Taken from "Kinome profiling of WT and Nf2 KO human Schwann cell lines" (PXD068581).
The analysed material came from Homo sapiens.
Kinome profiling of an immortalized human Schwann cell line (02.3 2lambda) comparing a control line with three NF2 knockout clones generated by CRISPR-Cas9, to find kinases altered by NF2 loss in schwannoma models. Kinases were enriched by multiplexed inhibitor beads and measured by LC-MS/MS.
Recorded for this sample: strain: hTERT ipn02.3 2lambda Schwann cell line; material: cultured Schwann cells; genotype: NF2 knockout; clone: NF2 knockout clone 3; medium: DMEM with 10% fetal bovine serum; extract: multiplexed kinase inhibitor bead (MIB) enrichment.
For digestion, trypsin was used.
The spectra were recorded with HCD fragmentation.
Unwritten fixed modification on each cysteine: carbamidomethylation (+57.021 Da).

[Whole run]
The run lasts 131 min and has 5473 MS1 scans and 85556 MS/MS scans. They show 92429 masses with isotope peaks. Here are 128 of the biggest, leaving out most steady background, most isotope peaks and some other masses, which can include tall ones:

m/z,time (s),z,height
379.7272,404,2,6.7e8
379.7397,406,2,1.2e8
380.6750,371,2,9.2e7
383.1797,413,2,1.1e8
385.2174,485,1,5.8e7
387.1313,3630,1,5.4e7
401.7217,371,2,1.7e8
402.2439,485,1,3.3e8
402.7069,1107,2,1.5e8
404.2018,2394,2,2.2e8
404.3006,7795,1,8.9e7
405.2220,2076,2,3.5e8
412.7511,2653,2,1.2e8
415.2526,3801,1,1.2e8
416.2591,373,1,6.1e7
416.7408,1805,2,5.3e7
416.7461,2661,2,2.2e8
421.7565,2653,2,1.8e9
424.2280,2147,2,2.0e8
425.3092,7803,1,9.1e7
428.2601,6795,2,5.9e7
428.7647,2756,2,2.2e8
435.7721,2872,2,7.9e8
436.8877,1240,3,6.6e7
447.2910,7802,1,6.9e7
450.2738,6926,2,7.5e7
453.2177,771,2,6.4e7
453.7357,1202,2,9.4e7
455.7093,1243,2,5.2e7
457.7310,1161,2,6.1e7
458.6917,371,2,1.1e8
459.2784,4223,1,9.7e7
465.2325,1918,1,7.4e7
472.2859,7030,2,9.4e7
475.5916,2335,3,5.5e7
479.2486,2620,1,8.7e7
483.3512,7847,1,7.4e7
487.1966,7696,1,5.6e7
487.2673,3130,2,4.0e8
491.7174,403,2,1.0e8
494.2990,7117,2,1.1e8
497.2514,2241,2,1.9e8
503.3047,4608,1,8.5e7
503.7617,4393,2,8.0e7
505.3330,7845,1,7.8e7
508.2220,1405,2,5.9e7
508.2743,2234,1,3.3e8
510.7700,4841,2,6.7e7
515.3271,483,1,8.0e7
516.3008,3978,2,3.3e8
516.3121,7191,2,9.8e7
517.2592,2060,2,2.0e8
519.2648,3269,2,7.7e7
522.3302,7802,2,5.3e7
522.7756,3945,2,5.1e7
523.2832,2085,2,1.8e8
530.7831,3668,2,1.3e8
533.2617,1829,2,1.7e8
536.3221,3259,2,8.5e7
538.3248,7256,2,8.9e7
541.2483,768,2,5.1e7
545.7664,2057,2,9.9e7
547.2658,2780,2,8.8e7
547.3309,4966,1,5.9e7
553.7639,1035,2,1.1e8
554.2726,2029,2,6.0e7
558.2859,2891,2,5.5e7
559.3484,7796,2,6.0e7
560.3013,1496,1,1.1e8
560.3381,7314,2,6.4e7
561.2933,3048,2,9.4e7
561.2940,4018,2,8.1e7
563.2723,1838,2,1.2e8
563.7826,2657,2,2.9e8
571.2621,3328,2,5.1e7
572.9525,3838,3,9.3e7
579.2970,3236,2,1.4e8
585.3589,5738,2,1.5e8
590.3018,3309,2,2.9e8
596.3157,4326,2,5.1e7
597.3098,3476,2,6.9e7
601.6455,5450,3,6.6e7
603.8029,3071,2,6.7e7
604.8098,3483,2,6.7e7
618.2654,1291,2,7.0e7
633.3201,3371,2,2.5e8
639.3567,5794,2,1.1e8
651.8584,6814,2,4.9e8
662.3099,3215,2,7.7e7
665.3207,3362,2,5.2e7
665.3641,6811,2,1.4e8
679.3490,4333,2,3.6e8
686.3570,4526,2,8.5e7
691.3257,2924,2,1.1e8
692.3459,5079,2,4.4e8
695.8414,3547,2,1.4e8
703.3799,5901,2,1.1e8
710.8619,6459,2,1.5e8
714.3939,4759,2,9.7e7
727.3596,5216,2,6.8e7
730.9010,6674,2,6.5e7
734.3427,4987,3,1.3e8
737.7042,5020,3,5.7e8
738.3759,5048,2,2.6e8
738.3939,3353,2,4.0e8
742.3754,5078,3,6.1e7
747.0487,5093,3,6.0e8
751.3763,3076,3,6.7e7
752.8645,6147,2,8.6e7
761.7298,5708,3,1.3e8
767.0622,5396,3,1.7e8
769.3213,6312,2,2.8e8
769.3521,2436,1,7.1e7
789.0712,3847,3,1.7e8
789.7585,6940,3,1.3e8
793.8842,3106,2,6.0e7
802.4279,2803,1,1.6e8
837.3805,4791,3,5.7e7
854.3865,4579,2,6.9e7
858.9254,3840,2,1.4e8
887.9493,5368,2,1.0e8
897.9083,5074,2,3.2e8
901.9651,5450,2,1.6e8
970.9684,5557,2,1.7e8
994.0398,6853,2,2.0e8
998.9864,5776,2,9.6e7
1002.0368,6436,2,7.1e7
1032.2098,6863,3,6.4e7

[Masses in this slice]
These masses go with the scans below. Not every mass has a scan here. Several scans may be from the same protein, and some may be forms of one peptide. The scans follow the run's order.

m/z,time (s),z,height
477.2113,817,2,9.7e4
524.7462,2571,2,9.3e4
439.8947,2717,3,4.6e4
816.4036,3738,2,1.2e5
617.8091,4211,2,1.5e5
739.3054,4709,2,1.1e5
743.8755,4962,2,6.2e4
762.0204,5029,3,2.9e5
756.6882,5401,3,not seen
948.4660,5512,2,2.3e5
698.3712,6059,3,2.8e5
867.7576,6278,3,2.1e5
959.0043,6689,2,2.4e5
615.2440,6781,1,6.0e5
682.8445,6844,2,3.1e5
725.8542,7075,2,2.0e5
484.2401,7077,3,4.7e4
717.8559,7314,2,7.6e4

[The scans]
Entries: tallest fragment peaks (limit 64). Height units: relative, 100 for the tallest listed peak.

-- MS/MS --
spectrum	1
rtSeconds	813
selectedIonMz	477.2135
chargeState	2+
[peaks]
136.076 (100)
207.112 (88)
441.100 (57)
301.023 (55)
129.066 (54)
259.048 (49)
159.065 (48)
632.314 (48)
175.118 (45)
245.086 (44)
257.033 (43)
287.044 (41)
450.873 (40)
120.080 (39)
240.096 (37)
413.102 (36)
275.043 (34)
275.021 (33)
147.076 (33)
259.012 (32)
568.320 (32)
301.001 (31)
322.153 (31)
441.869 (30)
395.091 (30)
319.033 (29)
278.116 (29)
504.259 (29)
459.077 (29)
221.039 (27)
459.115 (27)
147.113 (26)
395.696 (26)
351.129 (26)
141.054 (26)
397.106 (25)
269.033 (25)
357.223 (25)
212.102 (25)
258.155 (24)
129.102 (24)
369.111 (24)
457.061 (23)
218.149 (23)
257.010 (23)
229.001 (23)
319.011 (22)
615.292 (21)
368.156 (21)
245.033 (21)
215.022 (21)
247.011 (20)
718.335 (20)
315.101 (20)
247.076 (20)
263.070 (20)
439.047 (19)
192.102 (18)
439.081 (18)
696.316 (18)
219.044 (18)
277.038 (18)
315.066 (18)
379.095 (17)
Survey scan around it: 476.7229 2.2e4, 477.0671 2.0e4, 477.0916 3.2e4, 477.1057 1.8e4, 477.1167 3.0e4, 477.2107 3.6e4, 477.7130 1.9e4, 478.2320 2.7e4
Peak identities: 175.12: y1, 322.15: y2, 696.32: y5, 258.16: y2-CH4SO, 357.22: y3-CH4SO, 504.26: y4-CH4SO, 632.31: y5-CH4SO, 240.10: b2-H2O, 368.16: b3-H2O
Peptide candidates:
- EQQM[Oxidation]VM[Oxidation]R	90%

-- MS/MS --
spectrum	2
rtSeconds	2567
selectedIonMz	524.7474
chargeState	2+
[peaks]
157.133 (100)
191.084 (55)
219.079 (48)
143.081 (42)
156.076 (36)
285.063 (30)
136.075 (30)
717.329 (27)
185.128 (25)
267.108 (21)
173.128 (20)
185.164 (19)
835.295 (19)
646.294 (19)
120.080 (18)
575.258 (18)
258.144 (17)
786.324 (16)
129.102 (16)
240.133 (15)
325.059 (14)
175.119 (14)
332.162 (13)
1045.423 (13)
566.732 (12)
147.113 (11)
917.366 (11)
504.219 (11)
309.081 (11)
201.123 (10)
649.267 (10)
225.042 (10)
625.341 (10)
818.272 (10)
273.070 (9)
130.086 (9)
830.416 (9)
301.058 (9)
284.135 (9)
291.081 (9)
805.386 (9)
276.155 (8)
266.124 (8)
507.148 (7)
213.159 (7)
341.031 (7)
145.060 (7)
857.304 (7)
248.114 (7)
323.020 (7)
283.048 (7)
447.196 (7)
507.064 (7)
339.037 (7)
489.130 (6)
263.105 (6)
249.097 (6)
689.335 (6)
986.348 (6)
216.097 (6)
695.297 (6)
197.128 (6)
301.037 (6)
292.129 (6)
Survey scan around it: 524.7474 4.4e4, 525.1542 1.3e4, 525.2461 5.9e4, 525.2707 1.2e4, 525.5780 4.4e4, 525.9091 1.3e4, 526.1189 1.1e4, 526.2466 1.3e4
Peak identities: 156.08: y1, 284.14: y2, 447.20: y3, 504.22: y4, 575.26: y5, 646.29: y6, 717.33: y7, 830.42: y8, 219.08: b2, 332.16: b3, 266.12: y2-H2O, 267.11: y2-NH3, 191.08: a2, 292.13: int(AGY), 136.08: imm(Y)
Peptide candidates:
- SMIAAAGYQH	99%

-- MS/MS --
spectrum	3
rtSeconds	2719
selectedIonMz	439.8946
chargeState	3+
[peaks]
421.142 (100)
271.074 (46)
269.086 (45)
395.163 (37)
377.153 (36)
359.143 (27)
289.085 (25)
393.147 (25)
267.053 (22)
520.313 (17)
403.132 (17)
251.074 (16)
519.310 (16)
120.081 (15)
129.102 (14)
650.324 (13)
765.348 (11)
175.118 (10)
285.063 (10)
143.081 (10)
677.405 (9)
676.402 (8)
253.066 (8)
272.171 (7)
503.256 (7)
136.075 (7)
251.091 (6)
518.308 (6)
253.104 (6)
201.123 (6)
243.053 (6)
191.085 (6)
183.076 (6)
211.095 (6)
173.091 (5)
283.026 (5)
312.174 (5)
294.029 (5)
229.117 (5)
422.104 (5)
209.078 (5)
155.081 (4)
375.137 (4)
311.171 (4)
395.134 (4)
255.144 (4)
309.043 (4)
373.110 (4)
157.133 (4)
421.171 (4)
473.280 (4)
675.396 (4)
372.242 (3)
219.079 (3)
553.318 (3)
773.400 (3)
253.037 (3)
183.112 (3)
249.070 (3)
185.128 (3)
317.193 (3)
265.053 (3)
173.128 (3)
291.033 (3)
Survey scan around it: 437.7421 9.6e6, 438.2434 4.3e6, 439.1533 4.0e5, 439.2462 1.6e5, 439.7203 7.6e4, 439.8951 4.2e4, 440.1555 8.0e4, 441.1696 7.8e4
Against scan 2, this peptide measures about 269.18 Da heavier. The peaks in common include scan 2's b2. Moved by the same mass: that scan's y2 to 553.32 (y4 here), y4 to 773.40 (y6 here).
Peak identities: 175.12: y1, 553.32: y4, 773.40: y6, 219.08: b2, 765.35: b8, 191.09: a2, 136.08: imm(Y)
Peptide candidates:
- SMIAAAGYQHIR	90%

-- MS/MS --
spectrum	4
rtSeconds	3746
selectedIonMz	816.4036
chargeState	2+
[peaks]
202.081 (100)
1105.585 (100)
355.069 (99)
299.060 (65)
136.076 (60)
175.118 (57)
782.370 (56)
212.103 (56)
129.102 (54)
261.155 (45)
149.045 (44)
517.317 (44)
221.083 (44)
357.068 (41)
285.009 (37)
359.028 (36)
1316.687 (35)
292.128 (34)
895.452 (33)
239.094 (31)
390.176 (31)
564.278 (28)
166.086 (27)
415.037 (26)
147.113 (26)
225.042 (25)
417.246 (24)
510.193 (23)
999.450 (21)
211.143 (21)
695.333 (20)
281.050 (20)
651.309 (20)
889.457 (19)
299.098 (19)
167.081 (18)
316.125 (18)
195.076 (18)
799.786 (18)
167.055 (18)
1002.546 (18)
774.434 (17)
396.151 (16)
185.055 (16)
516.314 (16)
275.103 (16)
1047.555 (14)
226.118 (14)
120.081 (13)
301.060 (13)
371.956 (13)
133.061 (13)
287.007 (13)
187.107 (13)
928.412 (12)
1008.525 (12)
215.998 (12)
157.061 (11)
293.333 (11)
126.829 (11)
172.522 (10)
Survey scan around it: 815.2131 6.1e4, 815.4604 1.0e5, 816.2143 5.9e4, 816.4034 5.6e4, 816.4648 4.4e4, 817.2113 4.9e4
Peak identities: 147.11: y1, 261.16: y2, 417.25: y4, 695.33: y6, 782.37: y7, 895.45: y8, 1008.53: y9, 1105.59: y10, 1316.69: y12, 202.08: b2, 316.13: b3, 129.10: y1-H2O, 185.06: b2-NH3, 299.10: b3-NH3, 396.15: b4-NH3, 510.19: b5-NH3, 136.08: imm(Y)
Peptide candidates:
- SNNPNPIISYDGVNK	99%

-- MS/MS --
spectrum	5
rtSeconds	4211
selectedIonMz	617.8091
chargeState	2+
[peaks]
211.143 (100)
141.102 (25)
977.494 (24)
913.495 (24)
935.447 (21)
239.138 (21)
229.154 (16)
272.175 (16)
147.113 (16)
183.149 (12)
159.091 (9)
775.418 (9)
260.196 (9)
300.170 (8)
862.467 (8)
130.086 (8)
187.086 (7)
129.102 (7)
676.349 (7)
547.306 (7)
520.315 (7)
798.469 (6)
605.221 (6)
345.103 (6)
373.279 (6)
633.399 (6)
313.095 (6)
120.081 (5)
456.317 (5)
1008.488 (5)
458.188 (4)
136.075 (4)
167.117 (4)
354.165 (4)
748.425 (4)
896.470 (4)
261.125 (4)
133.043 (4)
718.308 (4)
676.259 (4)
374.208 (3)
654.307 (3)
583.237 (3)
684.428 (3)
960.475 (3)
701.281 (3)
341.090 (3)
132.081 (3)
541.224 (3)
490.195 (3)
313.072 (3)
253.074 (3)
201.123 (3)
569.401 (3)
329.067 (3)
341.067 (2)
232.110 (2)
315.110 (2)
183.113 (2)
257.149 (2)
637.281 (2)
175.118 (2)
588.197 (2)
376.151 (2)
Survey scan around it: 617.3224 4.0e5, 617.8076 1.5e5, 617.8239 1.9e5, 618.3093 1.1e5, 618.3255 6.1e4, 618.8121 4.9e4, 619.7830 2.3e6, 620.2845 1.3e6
Peak identities: 147.11: y1, 260.20: y2, 547.31: y5, 676.35: y6, 775.42: y7, 935.45: y8, 300.17: b2, 129.10: y1-H2O, 130.09: y1-NH3, 272.18: a2, 490.20: int(CVET), 133.04: imm(C(cam)), 159.09: imm(W)
Peptide candidates:
- LWCVETGEIK	99%

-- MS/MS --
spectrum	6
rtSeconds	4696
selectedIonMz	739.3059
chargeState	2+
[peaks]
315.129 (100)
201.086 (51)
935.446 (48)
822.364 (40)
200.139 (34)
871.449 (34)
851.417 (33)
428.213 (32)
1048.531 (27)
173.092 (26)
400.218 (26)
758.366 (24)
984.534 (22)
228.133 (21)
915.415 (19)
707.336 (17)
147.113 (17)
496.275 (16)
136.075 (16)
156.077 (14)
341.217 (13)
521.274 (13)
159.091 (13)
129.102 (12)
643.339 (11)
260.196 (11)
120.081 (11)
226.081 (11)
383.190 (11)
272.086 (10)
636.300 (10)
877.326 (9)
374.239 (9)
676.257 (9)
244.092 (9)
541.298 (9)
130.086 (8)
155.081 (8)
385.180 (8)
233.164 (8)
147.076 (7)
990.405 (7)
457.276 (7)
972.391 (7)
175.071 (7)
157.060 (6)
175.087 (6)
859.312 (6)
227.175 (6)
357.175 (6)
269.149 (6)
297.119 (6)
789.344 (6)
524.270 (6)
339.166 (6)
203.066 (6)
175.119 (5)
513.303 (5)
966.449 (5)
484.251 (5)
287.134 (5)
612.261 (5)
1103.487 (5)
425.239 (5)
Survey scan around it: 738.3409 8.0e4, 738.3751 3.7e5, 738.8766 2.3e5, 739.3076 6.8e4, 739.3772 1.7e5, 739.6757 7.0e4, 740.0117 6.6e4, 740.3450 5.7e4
Peak identities: 175.12: y1, 915.42: y6, 175.07: b2, 851.42: y6-CH4SO, 966.45: y7-CH4SO, 157.06: b2-H2O, 272.09: b3-H2O, 147.08: a2, 120.08: imm(F), 136.08: imm(Y), 159.09: imm(W)
Peptide candidates:
- SSDSADPFYWM[Oxidation]R	40%

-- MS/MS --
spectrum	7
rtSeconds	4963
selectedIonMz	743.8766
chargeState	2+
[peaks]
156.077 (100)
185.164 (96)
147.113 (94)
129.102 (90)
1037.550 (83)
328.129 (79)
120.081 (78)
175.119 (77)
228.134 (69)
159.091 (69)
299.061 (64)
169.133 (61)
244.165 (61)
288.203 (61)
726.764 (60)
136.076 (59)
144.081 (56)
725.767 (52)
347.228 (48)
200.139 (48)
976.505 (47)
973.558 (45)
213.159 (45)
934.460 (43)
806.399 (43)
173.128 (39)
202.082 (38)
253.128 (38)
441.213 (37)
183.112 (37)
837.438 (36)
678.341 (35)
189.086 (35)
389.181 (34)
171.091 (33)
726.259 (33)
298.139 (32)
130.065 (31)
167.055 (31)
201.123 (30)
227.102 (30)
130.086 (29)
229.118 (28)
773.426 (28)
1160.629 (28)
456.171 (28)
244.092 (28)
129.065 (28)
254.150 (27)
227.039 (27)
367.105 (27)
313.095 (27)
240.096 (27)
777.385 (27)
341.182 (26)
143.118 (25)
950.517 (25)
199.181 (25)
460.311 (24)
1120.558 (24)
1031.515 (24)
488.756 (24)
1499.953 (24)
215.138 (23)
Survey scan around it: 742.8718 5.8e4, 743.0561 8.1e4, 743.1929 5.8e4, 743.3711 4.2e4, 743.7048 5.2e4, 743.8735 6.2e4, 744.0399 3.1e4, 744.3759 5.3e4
Peak identities: 147.11: y1, 347.23: y3, 460.31: y4, 837.44: y7, 950.52: y8, 1037.55: y9, 189.09: b2, 129.10: y1-H2O, 130.09: y1-NH3, 973.56: y9-CH4SO, 120.08: imm(F)
Peptide candidates:
- TSNFSLM[Oxidation]TELSIK	99%

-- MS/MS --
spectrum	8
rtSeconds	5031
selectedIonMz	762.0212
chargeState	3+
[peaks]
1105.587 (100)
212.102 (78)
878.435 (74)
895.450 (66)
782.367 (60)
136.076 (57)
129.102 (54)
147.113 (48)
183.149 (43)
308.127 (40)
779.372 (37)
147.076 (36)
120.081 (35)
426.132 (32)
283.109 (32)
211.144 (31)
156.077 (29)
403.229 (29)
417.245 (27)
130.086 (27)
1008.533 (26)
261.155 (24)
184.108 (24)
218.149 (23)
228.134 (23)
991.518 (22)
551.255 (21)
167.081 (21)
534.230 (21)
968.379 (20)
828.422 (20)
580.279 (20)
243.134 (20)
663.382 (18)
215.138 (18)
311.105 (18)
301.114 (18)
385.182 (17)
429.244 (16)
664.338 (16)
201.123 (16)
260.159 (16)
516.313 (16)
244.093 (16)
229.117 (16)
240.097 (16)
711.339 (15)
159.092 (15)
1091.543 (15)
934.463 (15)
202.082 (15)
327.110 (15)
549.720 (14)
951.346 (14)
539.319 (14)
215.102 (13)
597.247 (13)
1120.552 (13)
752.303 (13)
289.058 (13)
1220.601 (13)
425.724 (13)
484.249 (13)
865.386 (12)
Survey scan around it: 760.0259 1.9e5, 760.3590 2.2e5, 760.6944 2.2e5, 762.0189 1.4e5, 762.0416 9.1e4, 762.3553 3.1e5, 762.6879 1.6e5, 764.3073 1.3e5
Compared with scan 4, this peptide measures about 652.25 Da heavier. Shared peaks include that scan's y1, y2, y4, y7, y8, y9 and y10. Moved by the same mass: scan 4's b3 to 968.38 (b8 here).
Peak identities: 147.11: y1, 261.16: y2, 417.25: y4, 782.37: y7, 895.45: y8, 1008.53: y9, 1105.59: y10, 311.11: b2, 426.13: b3, 968.38: b8, 129.10: y1-H2O, 130.09: y1-NH3, 951.35: b8-NH3, 283.11: a2, 136.08: imm(Y)
Peptide candidates:
- M[Oxidation]YDLNSNNPNPIISYDGVNK	99%

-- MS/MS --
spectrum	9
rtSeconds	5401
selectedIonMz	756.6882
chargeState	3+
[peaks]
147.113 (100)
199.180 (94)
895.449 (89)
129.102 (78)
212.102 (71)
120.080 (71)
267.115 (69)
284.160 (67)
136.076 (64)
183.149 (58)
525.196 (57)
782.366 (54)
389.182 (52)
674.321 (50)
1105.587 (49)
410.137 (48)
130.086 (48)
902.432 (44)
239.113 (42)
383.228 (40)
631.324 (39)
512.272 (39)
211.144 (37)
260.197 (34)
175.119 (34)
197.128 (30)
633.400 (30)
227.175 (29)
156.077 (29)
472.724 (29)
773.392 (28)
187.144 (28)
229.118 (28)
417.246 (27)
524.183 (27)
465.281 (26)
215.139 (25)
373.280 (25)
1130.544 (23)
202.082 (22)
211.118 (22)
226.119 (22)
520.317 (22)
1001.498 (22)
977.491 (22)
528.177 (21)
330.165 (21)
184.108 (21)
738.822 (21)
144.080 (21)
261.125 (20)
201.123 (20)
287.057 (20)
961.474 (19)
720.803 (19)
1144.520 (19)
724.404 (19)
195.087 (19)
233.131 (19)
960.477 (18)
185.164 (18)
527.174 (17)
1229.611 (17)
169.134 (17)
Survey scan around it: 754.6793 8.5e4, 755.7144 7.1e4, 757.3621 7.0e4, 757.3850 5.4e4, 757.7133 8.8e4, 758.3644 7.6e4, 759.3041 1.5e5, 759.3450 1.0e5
Relative to scan 8, the neutral mass is about 16.00 Da lighter. Shared peaks include scan 8's y1, y4, y7, y8 and y10. Moved by the same mass: that scan's b3 to 410.14.
Peak identities: 147.11: y1, 417.25: y4, 782.37: y7, 895.45: y8, 1105.59: y10, 410.14: b3, 129.10: y1-H2O, 130.09: y1-NH3, 267.12: a2, 136.08: imm(Y)
Peptide candidates:
- MYDLNSNNPNPIISYDGVNK	90%

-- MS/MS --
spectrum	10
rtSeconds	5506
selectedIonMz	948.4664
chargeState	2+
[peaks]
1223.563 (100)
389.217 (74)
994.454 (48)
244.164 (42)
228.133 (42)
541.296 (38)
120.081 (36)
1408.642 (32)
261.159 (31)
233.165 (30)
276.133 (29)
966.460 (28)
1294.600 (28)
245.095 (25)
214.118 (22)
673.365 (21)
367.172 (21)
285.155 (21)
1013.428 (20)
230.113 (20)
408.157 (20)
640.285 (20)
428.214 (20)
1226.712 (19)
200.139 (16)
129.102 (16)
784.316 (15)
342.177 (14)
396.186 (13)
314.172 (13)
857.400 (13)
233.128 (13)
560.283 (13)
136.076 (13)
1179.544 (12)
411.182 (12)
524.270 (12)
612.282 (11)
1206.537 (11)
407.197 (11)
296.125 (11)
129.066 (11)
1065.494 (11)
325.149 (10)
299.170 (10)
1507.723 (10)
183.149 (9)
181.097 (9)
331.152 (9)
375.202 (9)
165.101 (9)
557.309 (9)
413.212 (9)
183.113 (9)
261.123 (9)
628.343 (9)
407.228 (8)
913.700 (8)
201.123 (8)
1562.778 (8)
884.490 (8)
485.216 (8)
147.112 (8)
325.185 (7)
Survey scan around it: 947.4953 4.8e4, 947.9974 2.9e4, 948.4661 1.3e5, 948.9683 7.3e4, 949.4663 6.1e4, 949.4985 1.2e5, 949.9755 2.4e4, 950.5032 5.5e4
Peak identities: 230.11: y2, 367.17: y3, 640.29: y5, 1013.43: y8, 1223.56: y10, 612.28: y10++, 1294.60: y11, 1408.64: y12, 1507.72: y13, 261.16: b2, 389.22: b3, 673.37: b6, 1206.54: y10-NH3, 233.17: a2, 285.16: int(VNA), 325.19: int(PIN), 342.18: int(QVN), 375.20: int(FQV), 411.18: int(CLH), 413.21: int(QVNA), 485.22: int(PINC), 120.08: imm(F)
Peptide candidates:
- IFQVNAPINCVCLHPN	99%

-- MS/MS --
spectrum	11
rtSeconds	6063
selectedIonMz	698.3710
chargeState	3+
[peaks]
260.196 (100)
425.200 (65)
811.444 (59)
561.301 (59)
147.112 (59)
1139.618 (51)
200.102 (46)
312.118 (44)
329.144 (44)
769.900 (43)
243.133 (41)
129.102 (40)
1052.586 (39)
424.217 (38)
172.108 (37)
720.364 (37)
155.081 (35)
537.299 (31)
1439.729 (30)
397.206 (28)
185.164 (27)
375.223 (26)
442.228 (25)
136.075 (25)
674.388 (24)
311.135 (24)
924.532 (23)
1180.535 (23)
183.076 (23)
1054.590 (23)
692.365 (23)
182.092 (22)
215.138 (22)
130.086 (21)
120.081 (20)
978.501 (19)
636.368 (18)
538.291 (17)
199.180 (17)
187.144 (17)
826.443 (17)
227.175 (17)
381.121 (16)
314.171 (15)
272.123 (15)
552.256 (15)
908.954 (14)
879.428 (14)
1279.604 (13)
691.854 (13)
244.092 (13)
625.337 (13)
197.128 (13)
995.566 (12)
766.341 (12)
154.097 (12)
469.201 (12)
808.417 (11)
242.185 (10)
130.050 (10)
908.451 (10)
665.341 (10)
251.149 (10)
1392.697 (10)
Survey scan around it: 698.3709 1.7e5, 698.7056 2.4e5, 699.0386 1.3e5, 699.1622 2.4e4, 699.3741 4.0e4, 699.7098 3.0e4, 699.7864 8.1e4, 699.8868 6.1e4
Peak identities: 147.11: y1, 260.20: y2, 375.22: y3, 561.30: y4, 674.39: y5, 811.44: y6, 924.53: y7, 995.57: y8, 1052.59: y9, 1139.62: y10, 691.85: y12++, 1439.73: y13, 720.36: y13++, 769.90: y14++, 200.10: b2, 329.14: b3, 442.23: b4, 129.10: y1-H2O, 130.09: y1-NH3, 242.19: y2-H2O, 625.34: y11-H2O++, 182.09: b2-H2O, 183.08: b2-NH3, 311.14: b3-H2O, 312.12: b3-NH3, 424.22: b4-H2O, 425.20: b4-NH3, 537.30: b5-H2O, 538.29: b5-NH3, 636.37: b6-H2O, 808.42: b8-H2O, 908.45: b17-H2O++, 172.11: a2, 692.37: precursor-H2O+++, 199.18: int(LI-CO), 215.14: int(EL-CO), 227.18: int(LI), 243.13: int(EL), 244.09: int(DQ), 251.15: int(IH), 272.12: int(VGD), 314.17: int(AEL), 552.26: int(HIWD), 908.95: b17-H2O++ M+1
Peptide candidates:
- QAELIVGDQSGAIHIWDLK	99%

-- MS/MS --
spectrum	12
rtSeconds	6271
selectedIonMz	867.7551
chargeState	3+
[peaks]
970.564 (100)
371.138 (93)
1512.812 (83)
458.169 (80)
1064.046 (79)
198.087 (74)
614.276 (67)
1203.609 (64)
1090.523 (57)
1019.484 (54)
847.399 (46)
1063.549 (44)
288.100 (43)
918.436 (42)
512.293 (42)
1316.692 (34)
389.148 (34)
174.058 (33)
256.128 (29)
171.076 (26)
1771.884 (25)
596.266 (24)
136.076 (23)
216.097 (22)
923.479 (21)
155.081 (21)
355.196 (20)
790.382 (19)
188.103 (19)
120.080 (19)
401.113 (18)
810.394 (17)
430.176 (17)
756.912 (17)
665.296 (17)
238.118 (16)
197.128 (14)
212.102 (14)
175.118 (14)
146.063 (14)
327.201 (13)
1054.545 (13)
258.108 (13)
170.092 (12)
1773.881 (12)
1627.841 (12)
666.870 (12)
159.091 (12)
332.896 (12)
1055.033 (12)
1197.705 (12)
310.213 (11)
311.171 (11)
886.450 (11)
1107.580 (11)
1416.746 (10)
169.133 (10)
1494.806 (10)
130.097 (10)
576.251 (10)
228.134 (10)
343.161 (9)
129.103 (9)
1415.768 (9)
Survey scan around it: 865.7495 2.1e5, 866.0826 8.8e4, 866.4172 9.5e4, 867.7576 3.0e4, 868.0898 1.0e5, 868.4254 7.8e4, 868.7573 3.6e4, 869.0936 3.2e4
Peak identities: 175.12: y1, 512.29: y4, 790.38: y6, 847.40: y7, 918.44: y8, 1019.48: y9, 1090.52: y10, 1203.61: y11, 1316.69: y12, 1415.77: y13, 1512.81: y14, 756.91: y14++, 1627.84: y15, 1771.88: y17, 886.45: y17++, 1063.55: y21++, 174.06: b1, 288.10: b2, 389.15: b3, 1494.81: y14-H2O, 1054.55: y21-H2O++, 1055.03: y21-NH3++, 371.14: b3-H2O, 458.17: b4-H2O, 146.06: a1, 155.08: int(PG), 169.13: int(PV-CO), 188.10: int(NT-CO), 197.13: int(PV), 198.09: int(NT-H2O), 216.10: int(NT), 238.12: int(PGT-H2O), 256.13: int(PGT), 310.21: int(PVI), 343.16: int(TSPG), 355.20: int(PGTV), 136.08: imm(Y), 1064.05: y21++ M+1
Peptide candidates:
- [Acetyl]-MNTSPGTVGSDPVILATAGYDHTVR	99%

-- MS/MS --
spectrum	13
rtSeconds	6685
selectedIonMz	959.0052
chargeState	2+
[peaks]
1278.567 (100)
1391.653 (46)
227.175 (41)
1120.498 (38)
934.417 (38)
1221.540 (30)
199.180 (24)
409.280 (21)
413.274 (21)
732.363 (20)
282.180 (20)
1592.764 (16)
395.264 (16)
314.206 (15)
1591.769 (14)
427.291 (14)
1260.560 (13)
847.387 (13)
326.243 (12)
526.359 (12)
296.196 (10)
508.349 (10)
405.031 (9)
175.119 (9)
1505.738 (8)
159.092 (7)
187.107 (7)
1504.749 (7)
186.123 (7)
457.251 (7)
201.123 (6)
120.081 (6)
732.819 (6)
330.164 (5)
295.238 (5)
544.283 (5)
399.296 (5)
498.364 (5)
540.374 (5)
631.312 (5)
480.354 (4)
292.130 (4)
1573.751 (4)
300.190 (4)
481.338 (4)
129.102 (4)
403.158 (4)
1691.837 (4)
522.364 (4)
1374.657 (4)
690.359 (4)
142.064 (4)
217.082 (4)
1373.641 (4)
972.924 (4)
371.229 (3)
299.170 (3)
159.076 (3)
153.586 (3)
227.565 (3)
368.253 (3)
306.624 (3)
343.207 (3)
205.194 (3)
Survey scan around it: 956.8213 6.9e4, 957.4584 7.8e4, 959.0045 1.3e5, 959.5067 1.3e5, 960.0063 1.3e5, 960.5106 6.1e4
Peak identities: 175.12: y1, 343.21: y3, 457.25: y5, 544.28: y6, 631.31: y7, 732.36: y8, 847.39: y9, 934.42: y10, 1120.50: y11, 1221.54: y12, 1278.57: y13, 1391.65: y14, 1504.75: y15, 1591.77: y16, 227.18: b2, 326.24: b3, 413.27: b4, 526.36: b5, 1260.56: y13-H2O, 1373.64: y14-H2O, 1573.75: y16-H2O, 395.26: b4-H2O, 508.35: b5-H2O, 199.18: a2, 498.36: a5, 159.08: int(GT), 187.11: int(VS), 201.12: int(SL), 217.08: int(DT), 282.18: int(LVS-H2O), 296.20: int(SLL-H2O), 300.19: int(LVS), 314.21: int(SLL), 371.23: int(SLLG), 159.09: imm(W), 1592.76: y16 M+1
Peptide candidates:
- LLVSLLGTWSDTSSGGPAR	99%

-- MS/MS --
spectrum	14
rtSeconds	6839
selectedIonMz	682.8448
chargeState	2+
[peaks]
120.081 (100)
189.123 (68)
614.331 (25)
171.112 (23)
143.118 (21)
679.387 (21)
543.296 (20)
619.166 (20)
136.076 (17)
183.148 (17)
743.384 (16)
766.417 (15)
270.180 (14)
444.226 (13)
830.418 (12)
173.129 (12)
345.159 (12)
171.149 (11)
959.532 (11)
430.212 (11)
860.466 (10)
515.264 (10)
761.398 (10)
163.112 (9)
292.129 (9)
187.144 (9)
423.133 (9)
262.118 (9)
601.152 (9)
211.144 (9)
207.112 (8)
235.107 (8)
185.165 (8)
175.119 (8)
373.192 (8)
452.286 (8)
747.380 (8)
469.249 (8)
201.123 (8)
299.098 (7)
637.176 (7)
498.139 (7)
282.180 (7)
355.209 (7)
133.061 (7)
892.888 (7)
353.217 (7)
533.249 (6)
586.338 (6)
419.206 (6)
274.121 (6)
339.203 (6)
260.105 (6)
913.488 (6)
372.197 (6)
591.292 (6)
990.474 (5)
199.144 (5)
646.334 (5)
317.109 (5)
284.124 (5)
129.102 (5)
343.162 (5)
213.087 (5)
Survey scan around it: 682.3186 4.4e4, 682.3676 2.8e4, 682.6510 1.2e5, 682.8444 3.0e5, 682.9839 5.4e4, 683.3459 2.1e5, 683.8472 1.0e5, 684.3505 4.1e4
Peak identities: 189.12: y2, 171.11: b2, 270.18: b3, 430.21: b4, 543.30: b5, 614.33: b6, 761.40: b7, 990.47: b9, 743.38: b7-H2O, 143.12: a2, 586.34: a6, 171.15: int(VV-CO), 199.14: int(VV), 260.11: int(VC), 262.12: int(FN), 274.12: int(CL), 299.10: int(NDS-H2O), 317.11: int(NDS), 345.16: int(CLA), 373.19: int(VCL), 444.23: int(VCLA), 120.08: imm(F)
Peptide candidates:
- AVVCLAFNDSVLG	99%

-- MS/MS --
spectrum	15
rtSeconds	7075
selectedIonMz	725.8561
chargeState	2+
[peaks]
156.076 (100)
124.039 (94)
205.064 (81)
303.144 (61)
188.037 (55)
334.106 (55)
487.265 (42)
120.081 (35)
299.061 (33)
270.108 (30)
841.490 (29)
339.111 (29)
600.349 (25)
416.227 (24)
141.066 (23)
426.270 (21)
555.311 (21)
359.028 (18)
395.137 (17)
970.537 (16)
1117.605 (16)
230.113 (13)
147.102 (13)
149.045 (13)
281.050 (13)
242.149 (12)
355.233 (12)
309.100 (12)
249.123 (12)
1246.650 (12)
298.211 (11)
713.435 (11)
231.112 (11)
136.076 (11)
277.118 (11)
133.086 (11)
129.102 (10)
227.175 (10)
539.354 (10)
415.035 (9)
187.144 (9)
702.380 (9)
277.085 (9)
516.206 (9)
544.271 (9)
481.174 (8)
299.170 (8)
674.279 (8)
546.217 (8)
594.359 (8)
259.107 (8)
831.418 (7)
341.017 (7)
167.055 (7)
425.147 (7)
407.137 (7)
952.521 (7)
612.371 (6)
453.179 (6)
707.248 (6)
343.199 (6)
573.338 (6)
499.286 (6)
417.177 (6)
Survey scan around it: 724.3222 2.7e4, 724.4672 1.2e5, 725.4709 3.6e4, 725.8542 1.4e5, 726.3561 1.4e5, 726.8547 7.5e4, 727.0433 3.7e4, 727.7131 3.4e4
Peak identities: 156.08: y1, 303.14: y2, 416.23: y3, 487.27: y4, 600.35: y5, 713.44: y6, 841.49: y8, 970.54: y9, 1117.61: y10, 1246.65: y11, 205.06: b2, 334.11: b3, 481.17: b4, 952.52: y9-H2O, 141.07: b2-CH4SO, 270.11: b3-CH4SO, 417.18: b4-CH4SO, 546.22: b5-CH4SO, 674.28: b7-CH4SO, 453.18: a4, 227.18: int(II), 242.15: int(GAI), 249.12: int(EF-CO), 259.11: int(EF-H2O), 277.09: int(M[Oxidation]E), 277.12: int(EF), 298.21: int(AII), 355.23: int(GAII), 120.08: imm(F)
Peptide candidates:
- GM[Oxidation]EFEGAIIALFH	99%

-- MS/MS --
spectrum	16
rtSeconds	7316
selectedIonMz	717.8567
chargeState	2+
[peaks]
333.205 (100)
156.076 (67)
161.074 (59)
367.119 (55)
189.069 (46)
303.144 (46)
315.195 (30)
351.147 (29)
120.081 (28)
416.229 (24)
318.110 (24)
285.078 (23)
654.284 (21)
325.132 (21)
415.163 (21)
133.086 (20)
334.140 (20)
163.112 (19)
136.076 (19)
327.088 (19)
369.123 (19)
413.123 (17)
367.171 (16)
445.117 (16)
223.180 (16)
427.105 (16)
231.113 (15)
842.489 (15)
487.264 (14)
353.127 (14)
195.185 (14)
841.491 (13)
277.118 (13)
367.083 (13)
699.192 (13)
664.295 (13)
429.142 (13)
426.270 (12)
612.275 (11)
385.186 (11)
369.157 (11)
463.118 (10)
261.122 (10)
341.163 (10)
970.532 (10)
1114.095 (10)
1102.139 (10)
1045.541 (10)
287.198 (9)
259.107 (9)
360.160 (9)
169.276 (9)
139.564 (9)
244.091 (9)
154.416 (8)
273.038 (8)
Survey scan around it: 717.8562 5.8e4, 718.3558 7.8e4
Against scan 15, the neutral mass is about 16.00 Da lighter. Shared peaks include scan 15's y1, y2, y3, y4, y8 and y9. Shifted by that mass: that scan's b2 to 189.07, b3 to 318.11.
Peak identities: 156.08: y1, 303.14: y2, 416.23: y3, 487.26: y4, 841.49: y8, 970.53: y9, 189.07: b2, 318.11: b3, 161.07: a2, 334.14: int(FEG), 120.08: imm(F)
Peptide candidates:
- GMEFEGAIIALFH	99%

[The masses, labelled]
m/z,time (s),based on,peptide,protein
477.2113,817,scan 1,EQQM[Oxidation]VM[Oxidation]R,SEC61A1 (or a close relative)
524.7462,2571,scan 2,SMIAAAGYQH,MLST8
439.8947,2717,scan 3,SMIAAAGYQHIR,MLST8
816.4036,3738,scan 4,SNNPNPIISYDGVNK,MLST8
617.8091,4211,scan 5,LWCVETGEIK,MLST8
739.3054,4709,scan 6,SSDSADPFYWM[Oxidation]R (only a guess),"SEC61A1 (or a close relative), if the peptide is right"
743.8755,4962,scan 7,TSNFSLM[Oxidation]TELSIK,MLST8
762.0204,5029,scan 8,M[Oxidation]YDLNSNNPNPIISYDGVNK,MLST8
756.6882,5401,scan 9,MYDLNSNNPNPIISYDGVNK,MLST8
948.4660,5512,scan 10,IFQVNAPINCVCLHPN,MLST8
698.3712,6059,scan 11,QAELIVGDQSGAIHIWDLK,MLST8
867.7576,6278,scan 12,[Acetyl]-MNTSPGTVGSDPVILATAGYDHTVR,MLST8
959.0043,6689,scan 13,LLVSLLGTWSDTSSGGPAR,SEC61A1
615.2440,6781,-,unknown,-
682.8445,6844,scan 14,AVVCLAFNDSVLG,MLST8
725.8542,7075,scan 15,GM[Oxidation]EFEGAIIALFH,SEC61A1
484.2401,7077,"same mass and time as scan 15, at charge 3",GM[Oxidation]EFEGAIIALFH,SEC61A1
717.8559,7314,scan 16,GMEFEGAIIALFH,SEC61A1

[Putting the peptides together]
- Scans 1, 13, 15 and 16: 3 peptides of Protein transport protein Sec61 subunit alpha isoform 1 (SEC61A1, P61619). These scans cover residues 206-218, 316-334 and 396-402 of its 476 residues. 1 of the peptides could also come from a close relative. Scan 6 may belong here too.
- Scans 2, 3, 4, 5, 7, 8, 9, 10, 11, 12 and 14: 10 peptides of Target of rapamycin complex subunit LST8 (MLST8, Q9BVC4). These scans cover residues 1-25, 55-86, 124-158, 249-261, 296-305 and 314-326 of its 326 residues.